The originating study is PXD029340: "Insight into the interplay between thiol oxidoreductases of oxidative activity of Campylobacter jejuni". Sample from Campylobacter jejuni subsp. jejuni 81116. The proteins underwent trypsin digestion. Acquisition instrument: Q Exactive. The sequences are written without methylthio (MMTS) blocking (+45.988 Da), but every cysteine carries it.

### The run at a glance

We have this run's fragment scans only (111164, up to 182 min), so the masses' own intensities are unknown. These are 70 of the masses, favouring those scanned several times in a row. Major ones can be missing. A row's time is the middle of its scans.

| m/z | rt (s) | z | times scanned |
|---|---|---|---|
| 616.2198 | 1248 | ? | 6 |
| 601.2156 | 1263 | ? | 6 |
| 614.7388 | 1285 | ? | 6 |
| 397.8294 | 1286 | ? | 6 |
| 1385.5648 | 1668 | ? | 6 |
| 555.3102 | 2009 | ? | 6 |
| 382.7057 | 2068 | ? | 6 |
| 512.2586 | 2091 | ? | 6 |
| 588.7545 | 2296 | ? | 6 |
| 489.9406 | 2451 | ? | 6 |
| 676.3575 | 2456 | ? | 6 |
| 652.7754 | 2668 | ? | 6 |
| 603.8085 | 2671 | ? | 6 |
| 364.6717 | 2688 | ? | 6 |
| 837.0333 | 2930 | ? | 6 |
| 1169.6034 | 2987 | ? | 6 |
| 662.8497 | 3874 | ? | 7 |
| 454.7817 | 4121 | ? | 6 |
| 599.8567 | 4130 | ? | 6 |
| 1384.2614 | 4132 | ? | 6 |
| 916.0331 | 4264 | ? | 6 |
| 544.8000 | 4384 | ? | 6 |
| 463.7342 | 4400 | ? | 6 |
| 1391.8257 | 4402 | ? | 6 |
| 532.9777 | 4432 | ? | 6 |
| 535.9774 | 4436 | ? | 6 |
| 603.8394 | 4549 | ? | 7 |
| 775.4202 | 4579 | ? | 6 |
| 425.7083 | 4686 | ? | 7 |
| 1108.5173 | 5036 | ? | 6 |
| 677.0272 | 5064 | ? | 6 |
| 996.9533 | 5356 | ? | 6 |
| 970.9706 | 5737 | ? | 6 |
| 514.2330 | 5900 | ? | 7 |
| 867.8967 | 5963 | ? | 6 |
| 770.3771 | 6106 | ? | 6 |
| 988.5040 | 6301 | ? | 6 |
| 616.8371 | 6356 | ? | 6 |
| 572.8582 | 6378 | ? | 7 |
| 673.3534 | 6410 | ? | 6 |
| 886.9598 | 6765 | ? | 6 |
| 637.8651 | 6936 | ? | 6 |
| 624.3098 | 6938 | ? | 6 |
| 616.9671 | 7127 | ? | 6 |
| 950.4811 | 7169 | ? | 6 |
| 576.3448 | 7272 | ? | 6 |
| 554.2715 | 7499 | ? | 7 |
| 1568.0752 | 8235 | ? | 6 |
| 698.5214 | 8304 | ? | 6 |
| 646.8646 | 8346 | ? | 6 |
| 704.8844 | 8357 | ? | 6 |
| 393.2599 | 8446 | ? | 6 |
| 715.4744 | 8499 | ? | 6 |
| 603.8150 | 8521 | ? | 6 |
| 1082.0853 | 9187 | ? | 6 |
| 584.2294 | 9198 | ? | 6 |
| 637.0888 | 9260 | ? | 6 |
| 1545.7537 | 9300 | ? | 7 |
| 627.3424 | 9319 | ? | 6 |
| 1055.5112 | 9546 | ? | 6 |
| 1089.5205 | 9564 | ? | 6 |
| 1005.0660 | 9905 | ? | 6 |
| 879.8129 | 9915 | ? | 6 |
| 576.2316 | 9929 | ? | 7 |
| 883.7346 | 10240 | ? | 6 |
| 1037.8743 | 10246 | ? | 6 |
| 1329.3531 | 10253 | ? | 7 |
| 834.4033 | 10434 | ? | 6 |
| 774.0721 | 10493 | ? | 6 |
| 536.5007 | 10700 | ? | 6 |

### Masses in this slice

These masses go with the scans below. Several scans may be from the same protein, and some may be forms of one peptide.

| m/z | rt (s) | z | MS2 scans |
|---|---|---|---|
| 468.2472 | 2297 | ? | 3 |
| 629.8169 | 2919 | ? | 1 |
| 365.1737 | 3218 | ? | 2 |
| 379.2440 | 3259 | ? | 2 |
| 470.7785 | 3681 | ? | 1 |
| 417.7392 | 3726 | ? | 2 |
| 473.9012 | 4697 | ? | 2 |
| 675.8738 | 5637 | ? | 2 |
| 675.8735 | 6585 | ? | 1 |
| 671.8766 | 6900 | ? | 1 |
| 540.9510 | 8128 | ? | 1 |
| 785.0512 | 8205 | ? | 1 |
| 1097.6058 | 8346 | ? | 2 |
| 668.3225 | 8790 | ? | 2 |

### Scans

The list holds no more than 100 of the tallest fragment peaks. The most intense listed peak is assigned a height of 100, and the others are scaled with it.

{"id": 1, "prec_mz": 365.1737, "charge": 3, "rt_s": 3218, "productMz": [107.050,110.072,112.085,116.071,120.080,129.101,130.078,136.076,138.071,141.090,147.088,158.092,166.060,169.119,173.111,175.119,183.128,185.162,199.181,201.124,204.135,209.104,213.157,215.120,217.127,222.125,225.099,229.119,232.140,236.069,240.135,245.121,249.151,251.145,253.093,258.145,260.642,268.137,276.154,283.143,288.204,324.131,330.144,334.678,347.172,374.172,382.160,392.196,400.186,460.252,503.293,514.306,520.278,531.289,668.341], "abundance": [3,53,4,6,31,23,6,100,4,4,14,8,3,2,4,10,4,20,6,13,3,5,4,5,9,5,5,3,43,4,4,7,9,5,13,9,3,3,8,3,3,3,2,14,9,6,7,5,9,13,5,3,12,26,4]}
Peak identities: 110.072 (imm H); 120.080 (imm F); 136.076 (imm Y); 158.092 (y(1)-NH3); 175.119 (y(1)); 201.124 (int LD-CO); 209.104 (int HA); 225.099 (int DH-CO); 229.119 (int LD); 232.140 (y(2)); 253.093 (int DH); 283.143 (a(2)); 324.131 (int DHA); 330.144 (y(3)-NH3); 334.678 (y(6)^2+); 460.252 (y(4)); 531.289 (y(5)); 668.341 (y(6))
Ranking:
1. YFDHALDGR	0.99
Protein: Phosphate acetyltransferase (A9333_02880, A0A5T0N9J2)

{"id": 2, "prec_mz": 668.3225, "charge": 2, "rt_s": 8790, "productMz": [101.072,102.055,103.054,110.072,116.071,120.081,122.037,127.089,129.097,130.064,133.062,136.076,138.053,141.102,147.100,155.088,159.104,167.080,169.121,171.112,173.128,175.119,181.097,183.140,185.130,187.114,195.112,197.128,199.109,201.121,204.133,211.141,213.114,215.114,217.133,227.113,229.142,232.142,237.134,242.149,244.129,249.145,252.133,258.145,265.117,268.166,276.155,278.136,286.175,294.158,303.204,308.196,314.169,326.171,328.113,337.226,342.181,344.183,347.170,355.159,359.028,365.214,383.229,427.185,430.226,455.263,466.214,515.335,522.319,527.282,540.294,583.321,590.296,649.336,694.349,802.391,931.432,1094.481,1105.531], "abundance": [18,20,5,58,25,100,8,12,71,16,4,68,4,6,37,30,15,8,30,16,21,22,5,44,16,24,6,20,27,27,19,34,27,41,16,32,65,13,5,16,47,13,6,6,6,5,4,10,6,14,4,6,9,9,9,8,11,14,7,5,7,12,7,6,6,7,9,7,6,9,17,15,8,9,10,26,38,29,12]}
Peak identities: 101.072 (a(2)); 102.055 (imm E); 120.081 (imm F); 136.076 (imm Y); 175.119 (y(1)); 242.149 (b(3)); 466.214 (y(7)^2+); 540.294 (y(4)); 802.391 (y(6)); 931.432 (y(7)); 1094.481 (y(8))
Ranking:
1. GALYEFDAFFR	0.65
2. something unlisted	0.35
Protein: Bifunctional purine biosynthesis protein PurH (purH, A8FM07), if the peptide is right

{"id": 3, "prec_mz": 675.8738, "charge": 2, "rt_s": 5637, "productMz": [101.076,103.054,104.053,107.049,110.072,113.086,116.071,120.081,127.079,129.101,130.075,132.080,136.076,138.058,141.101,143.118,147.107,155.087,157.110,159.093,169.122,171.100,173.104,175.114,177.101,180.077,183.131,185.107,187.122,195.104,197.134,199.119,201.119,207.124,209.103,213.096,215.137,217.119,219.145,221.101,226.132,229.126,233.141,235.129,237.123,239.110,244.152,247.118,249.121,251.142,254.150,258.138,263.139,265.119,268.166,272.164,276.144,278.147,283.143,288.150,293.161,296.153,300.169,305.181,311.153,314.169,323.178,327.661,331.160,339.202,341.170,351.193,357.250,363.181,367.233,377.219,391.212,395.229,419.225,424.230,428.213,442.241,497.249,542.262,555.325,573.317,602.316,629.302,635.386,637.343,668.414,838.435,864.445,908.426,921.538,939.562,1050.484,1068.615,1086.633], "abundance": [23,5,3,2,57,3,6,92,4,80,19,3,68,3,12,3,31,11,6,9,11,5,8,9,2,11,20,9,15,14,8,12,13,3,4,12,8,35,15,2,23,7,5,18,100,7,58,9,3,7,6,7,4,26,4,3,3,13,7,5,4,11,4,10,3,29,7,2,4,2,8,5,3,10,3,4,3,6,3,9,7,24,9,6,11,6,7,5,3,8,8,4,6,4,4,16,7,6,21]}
Peak identities: 110.072 (imm H); 120.081 (imm F); 129.101 (y(1)-H2O); 136.076 (imm Y); 237.123 (a(2)); 265.119 (b(2)); 305.181 (y(3)); 424.230 (y(4)-H2O); 442.241 (y(4)); 555.325 (y(5)); 668.414 (y(6)); 939.562 (y(9)); 1068.615 (y(10)-H2O); 1086.633 (y(10))
Ranking:
1. TYFGTLLIHTGK	0.99
Protein: Phosphate acetyltransferase (A9333_02880, A0A5T0N9J2)

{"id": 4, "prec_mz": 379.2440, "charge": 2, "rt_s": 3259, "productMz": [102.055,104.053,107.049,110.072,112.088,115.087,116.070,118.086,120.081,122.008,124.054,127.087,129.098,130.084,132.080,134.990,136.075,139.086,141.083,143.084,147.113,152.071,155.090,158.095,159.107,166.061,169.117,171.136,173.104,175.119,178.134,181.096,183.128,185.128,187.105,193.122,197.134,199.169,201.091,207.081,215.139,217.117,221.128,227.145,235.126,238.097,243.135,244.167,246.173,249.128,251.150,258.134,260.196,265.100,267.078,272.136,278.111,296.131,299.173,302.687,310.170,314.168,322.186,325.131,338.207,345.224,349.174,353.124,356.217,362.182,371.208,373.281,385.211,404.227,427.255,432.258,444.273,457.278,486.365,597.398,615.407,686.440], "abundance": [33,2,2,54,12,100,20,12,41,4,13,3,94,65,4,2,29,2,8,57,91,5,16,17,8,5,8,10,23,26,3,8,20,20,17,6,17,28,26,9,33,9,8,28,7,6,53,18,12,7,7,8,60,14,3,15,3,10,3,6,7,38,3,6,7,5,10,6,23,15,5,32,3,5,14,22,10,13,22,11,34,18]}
Peak identities: 102.055 (imm E); 115.087 (a(2)); 130.084 (y(1)-NH3); 147.113 (y(1)); 260.196 (y(2)); 338.207 (int EIL-H2O); 356.217 (int EIL); 373.281 (y(3)); 385.211 (b(4)); 427.255 (int AEIL); 486.365 (y(4)); 597.398 (y(5)-H2O); 615.407 (y(5)); 686.440 (y(6))
Ranking:
1. AAEILLK	0.99
Protein: Phosphate acetyltransferase (A9333_02880, A0A5T0N9J2)

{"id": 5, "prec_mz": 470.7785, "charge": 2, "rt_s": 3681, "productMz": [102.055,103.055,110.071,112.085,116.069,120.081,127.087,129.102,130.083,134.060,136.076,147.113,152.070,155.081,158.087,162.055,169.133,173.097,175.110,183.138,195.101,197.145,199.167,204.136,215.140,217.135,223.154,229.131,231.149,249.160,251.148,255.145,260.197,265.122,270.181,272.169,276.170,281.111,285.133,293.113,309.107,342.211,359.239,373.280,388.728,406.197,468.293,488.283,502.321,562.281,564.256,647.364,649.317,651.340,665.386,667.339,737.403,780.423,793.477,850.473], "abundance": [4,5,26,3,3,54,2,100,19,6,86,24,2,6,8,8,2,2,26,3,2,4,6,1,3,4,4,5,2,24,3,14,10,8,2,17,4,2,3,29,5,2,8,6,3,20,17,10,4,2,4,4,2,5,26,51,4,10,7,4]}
Peak identities: 102.055 (imm E); 120.081 (imm F); 129.102 (y(1)-H2O); 136.076 (imm Y); 147.113 (y(1)); 260.197 (y(2)); 276.170 (b(2)); 373.280 (y(3)); 406.197 (int YEL); 502.321 (y(4)); 665.386 (y(5)); 793.477 (y(6))
Ranking:
1. FKYELIK	0.99
Protein: Phosphate acetyltransferase (A9333_02880, A0A5T0N9J2)

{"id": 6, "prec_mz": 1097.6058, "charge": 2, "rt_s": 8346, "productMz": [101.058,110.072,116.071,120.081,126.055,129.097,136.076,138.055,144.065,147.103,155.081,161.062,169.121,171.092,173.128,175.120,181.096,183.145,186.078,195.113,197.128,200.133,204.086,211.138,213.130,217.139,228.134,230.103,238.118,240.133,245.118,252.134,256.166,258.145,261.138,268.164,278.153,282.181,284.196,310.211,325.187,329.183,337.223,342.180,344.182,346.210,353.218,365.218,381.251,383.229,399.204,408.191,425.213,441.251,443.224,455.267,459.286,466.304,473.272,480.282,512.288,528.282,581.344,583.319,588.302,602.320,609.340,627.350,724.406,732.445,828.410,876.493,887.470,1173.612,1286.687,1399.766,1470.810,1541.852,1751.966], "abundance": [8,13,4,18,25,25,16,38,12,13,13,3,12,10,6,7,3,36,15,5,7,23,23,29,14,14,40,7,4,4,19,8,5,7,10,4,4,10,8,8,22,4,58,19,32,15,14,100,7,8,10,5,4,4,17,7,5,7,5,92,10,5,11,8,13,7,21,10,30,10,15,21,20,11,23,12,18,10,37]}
Peak identities: 228.134 (b(2)); 256.166 (int IAA); 258.145 (y(2)-NH3); 282.181 (int PIA); 329.183 (y(3)-NH3); 342.180 (b(3)); 346.210 (y(3)); 353.218 (int PIAA); 383.229 (int TPIA); 425.213 (b(4)-H2O); 443.224 (b(4)); 459.286 (y(4)); 466.304 (int PIAAI); 724.406 (b(7)); 876.493 (y(16)^2+); 1173.612 (y(10)); 1286.687 (y(11)); 1399.766 (y(12)); 1470.810 (y(13)); 1541.852 (y(14)); 1751.966 (y(16))
Ranking:
1. NLNTPIAAIINDEDKLIAQK	0.99
Protein: Phosphate acetyltransferase (A9333_02880, A0A5T0N9J2)

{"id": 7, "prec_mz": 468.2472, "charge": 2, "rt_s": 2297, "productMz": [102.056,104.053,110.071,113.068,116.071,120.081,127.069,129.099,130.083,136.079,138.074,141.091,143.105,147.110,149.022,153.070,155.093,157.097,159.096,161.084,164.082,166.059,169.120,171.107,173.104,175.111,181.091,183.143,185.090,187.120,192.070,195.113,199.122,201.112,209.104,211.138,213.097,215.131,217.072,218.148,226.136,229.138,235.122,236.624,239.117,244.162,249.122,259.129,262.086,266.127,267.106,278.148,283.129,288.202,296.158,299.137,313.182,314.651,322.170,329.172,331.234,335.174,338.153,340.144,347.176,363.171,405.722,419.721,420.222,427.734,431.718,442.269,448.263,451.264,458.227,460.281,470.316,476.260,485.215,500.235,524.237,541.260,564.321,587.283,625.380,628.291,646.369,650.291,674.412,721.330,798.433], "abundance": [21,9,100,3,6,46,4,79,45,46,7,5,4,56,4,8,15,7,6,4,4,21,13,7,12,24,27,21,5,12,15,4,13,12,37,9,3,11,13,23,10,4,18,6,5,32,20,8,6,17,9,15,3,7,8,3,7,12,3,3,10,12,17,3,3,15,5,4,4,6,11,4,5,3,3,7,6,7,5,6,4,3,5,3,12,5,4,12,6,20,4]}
Peak identities: 102.056 (imm E); 104.053 (imm M); 147.110 (y(1)); 218.148 (y(2)); 262.086 (b(2)); 299.137 (b(3)-CH4SO); 331.234 (y(3)); 442.269 (y(4)-H2O); 460.281 (y(4)); 541.260 (b(5)-CH4SO); 674.412 (y(6))
Ranking:
1. M(+15.99)NTLEIAK	0.60
2. something unlisted	0.40
Protein: KpsF/GutQ family sugar-phosphate isomerase (DSU64_05025, A0A5T1V9C1), if the peptide is right

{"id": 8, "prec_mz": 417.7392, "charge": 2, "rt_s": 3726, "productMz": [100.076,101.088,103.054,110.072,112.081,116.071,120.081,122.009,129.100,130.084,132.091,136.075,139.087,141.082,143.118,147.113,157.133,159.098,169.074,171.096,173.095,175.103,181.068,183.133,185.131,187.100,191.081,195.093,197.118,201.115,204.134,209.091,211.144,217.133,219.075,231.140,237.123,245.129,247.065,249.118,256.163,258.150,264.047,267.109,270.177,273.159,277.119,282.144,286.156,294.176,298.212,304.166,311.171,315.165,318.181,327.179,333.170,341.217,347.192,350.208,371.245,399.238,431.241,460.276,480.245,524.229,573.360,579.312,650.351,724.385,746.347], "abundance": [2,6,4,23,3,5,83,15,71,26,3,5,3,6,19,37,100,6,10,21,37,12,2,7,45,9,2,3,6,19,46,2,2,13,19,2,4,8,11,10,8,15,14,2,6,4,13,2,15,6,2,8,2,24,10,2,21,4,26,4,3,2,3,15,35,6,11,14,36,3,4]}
Peak identities: 120.081 (imm F); 147.113 (y(1)); 157.133 (a(2)); 185.131 (b(2)); 204.134 (y(2)); 256.163 (b(3)); 277.119 (int FE); 315.165 (y(3)-H2O); 318.181 (int AVF); 480.245 (y(4)); 579.312 (y(5)); 650.351 (y(6))
Ranking:
1. ALAVFEGK	0.99
Protein: Bifunctional purine biosynthesis protein PurH (purH, A8FM07)

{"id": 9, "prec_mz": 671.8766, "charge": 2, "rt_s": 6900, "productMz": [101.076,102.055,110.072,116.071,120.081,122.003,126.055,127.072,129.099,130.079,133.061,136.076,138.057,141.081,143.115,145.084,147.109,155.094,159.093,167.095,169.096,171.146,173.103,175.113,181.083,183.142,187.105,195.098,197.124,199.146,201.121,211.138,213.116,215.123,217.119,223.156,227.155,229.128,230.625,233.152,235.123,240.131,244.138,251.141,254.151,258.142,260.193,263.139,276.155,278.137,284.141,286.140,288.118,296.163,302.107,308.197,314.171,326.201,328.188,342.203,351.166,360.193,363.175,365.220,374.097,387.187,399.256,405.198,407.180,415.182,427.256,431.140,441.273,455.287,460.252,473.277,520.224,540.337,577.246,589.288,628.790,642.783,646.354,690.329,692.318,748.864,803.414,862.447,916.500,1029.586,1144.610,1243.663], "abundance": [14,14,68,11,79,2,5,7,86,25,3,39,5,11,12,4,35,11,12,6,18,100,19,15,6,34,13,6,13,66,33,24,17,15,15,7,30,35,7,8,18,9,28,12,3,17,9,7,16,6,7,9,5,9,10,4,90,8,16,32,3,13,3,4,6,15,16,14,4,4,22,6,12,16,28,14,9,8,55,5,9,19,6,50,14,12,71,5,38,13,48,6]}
Peak identities: 102.055 (imm E); 199.146 (b(2)); 258.142 (y(2)-H2O); 276.155 (y(2)); 286.140 (int LGD); 296.163 (b(3)-H2O); 314.171 (b(3)); 328.188 (int VDL); 342.203 (int DLI); 387.187 (y(3)-H2O); 405.198 (y(3)); 415.182 (int LGDE); 427.256 (b(4)); 431.140 (int GDEE); 441.273 (int VDLI); 455.287 (int DLIL); 520.224 (y(4)); 540.337 (b(5)); 577.246 (y(5)); 690.329 (y(6)); 803.414 (y(7)); 916.500 (y(8)); 1029.586 (y(9)); 1144.610 (y(10))
Ranking:
1. VVDLILLGDEEK	0.99
Protein: Phosphate acetyltransferase (A9333_02880, A0A5T0N9J2)

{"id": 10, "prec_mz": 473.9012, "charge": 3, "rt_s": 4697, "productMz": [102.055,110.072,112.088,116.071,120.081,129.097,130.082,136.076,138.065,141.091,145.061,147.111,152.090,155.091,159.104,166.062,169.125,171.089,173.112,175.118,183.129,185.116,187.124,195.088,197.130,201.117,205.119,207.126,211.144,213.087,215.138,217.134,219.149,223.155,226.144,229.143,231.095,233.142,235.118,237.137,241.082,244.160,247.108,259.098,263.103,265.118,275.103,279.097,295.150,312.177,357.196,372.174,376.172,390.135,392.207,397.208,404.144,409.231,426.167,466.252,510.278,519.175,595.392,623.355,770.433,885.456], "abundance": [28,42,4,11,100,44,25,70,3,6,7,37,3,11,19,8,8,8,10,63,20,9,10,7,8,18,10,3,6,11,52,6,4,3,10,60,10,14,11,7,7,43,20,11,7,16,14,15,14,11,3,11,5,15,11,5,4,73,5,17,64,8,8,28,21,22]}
Peak identities: 102.055 (imm E); 110.072 (imm H); 112.088 (imm R-NH3); 120.081 (imm F); 136.076 (imm Y); 175.118 (y(1)); 205.119 (y(3)^2+); 207.126 (int PH-CO); 215.138 (a(2)); 235.118 (int PH); 263.103 (int DF); 279.097 (int YD); 295.150 (y(2)-NH3); 312.177 (y(2)); 372.174 (b(3)); 392.207 (y(3)-NH3); 409.231 (y(3)); 426.167 (int YDF); 510.278 (y(4)); 623.355 (y(5)); 770.433 (y(6)); 885.456 (y(7))
Ranking:
1. LEEYDFITPHR	0.99
Protein: Phosphate acetyltransferase (A9333_02880, A0A5T0N9J2)

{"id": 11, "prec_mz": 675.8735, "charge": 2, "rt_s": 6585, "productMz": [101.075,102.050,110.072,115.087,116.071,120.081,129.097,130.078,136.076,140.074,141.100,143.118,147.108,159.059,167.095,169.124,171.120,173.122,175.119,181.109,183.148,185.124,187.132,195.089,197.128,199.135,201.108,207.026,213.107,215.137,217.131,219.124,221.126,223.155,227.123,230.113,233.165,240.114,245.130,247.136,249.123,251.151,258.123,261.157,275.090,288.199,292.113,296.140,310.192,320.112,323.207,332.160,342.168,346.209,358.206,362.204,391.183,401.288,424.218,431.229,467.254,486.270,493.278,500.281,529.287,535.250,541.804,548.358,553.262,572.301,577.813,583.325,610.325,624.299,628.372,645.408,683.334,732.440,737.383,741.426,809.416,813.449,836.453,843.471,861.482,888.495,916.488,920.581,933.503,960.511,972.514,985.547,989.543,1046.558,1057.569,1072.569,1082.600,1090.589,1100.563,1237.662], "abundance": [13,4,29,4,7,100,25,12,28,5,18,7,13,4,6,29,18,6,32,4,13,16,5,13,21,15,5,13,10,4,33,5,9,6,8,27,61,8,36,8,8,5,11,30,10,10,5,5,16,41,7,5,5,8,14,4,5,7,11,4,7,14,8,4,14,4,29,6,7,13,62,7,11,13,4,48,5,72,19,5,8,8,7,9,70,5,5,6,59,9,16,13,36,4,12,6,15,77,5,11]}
Peak identities: 120.081 (imm F); 175.119 (y(1)); 233.165 (a(2)); 261.157 (b(2)); 288.199 (y(2)); 323.207 (y(5)^2+); 332.160 (int SPF); 358.206 (y(6)-NH3^2+); 362.204 (b(3)); 401.288 (y(3)); 486.270 (y(8)-H2O^2+); 548.358 (y(4)); 610.325 (y(10)-H2O^2+); 645.408 (y(5)); 732.440 (y(6)); 843.471 (y(7)-H2O); 861.482 (y(7)); 972.514 (y(8)-NH3); 989.543 (y(8)); 1072.569 (y(9)-H2O); 1090.589 (y(9)); 1237.662 (y(10))
Ranking:
1. IFTQESPFLIR	0.99
Protein: Bifunctional purine biosynthesis protein PurH (purH, A8FM07)

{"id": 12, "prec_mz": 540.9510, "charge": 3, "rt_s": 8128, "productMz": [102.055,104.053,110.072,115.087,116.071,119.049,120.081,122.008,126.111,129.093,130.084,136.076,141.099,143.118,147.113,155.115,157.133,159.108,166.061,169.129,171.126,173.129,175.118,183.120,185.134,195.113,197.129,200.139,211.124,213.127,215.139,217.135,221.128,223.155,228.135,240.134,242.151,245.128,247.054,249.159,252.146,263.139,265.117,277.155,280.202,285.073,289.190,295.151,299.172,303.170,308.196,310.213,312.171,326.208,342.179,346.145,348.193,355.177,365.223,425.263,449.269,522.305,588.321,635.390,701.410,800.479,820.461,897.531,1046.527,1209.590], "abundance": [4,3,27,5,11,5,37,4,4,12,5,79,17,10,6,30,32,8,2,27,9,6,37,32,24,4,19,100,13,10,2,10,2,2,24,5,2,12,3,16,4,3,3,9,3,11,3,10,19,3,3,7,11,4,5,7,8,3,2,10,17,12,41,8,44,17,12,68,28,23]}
Peak identities: 110.072 (imm H); 136.076 (imm Y); 175.118 (y(1)); 197.129 (int PV); 200.139 (a(2)); 228.135 (b(2)); 249.159 (int IY-CO); 277.155 (int IY); 295.151 (y(2)-NH3); 299.172 (b(3)); 310.213 (int PVI); 348.193 (int AIY); 425.263 (y(3)); 449.269 (y(7)^2+); 588.321 (y(4)); 701.410 (y(5)); 800.479 (y(6)); 897.531 (y(7)); 1046.527 (y(8)); 1209.590 (y(9))
Ranking:
1. NIAIYCPVIYIHR	0.99
Protein: Phosphate acetyltransferase (A9333_02880, A0A5T0N9J2)

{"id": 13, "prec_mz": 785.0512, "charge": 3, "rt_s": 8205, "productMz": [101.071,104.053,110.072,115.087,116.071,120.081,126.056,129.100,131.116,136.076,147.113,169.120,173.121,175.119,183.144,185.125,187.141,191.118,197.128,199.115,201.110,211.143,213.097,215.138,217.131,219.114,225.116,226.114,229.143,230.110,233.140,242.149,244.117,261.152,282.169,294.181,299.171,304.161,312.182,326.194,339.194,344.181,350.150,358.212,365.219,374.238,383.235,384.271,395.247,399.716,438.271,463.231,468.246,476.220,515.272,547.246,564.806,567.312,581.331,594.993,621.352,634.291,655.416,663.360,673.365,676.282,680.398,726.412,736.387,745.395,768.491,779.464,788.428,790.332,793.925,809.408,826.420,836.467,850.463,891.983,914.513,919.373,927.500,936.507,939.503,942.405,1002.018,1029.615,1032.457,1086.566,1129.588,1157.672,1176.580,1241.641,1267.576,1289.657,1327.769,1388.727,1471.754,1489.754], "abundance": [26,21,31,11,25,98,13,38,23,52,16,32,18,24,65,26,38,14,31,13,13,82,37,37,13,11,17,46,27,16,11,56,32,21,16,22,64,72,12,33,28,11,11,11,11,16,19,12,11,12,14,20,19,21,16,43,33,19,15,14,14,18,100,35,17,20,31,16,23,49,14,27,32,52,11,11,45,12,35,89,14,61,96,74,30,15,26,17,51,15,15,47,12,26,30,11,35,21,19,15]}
Peak identities: 110.072 (imm H); 120.081 (imm F); 136.076 (imm Y); 147.113 (y(1)); 185.125 (b(2)); 242.149 (b(3)); 634.291 (y(11)^2+); 663.360 (b(7)); 826.420 (b(8)); 939.503 (b(9)); 942.405 (y(8)); 1086.566 (b(10)); 1267.576 (y(11))
Ranking:
1. IAGHANVYIFPDLNAANICYK	0.90
Protein: Phosphate acetyltransferase (A9333_02880, A0A5T0N9J2)

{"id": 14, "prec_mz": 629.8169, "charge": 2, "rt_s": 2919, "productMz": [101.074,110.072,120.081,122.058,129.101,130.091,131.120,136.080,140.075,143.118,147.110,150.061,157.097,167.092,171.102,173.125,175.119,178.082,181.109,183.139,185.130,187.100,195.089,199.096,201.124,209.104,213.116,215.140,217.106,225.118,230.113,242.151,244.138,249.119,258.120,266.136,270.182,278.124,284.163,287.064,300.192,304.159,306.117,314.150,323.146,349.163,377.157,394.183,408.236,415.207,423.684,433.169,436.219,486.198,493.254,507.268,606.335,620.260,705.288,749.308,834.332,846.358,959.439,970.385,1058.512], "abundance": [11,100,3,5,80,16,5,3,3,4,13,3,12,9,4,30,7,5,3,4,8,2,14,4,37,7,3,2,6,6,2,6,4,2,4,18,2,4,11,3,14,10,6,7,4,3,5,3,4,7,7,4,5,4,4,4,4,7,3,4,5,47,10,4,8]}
Peak identities: 173.125 (a(2)); 175.119 (y(1)); 201.124 (b(2)); 300.192 (b(3)); 304.159 (y(2)); 423.684 (y(7)^2+); 620.260 (y(5)); 749.308 (y(6)); 846.358 (y(7)); 959.439 (y(8)); 1058.512 (y(9))
Ranking:
1. TVVLPESNDER	0.99
Protein: Phosphate acetyltransferase (A9333_02880, A0A5T0N9J2)

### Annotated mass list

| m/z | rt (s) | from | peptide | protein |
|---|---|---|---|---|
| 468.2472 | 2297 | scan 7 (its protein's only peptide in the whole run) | M(+15.99)NTLEIAK (uncertain) | KpsF/GutQ family sugar-phosphate isomerase (A0A5T1V9C1), if the peptide is right (rests on one peptide) |
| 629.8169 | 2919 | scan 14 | TVVLPESNDER | Phosphate acetyltransferase (A0A5T0N9J2) |
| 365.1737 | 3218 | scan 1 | YFDHALDGR | Phosphate acetyltransferase (A0A5T0N9J2) |
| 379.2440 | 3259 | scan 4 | AAEILLK | Phosphate acetyltransferase (A0A5T0N9J2) |
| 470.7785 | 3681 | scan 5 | FKYELIK | Phosphate acetyltransferase (A0A5T0N9J2) |
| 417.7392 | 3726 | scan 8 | ALAVFEGK | purH |
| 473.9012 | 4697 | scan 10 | LEEYDFITPHR | Phosphate acetyltransferase (A0A5T0N9J2) |
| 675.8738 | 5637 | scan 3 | TYFGTLLIHTGK | Phosphate acetyltransferase (A0A5T0N9J2) |
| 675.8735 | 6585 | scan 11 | IFTQESPFLIR | purH |
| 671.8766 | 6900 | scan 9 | VVDLILLGDEEK | Phosphate acetyltransferase (A0A5T0N9J2) |
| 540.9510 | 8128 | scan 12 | NIAIYCPVIYIHR | Phosphate acetyltransferase (A0A5T0N9J2) |
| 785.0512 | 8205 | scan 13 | IAGHANVYIFPDLNAANICYK | Phosphate acetyltransferase (A0A5T0N9J2) |
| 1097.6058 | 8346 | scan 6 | NLNTPIAAIINDEDKLIAQK | Phosphate acetyltransferase (A0A5T0N9J2) |
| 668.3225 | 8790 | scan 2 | GALYEFDAFFR (uncertain) | purH, if the peptide is right |

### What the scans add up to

- Scans 1, 3, 4, 5, 6, 9, 10, 12, 13 and 14: 10 peptides of Phosphate acetyltransferase (A9333_02880, A0A5T0N9J2). These scans cover residues 33-45, 125-153, 170-187, 195-205, 209-215, 218-229, 284-295 and 435-455 of its 501 residues.
- Scans 8 and 11: 2 peptides of Bifunctional purine biosynthesis protein PurH (purH, A8FM07). These scans cover residues 330-337 and 342-352 of its 510 residues. Scan 2 may belong here too.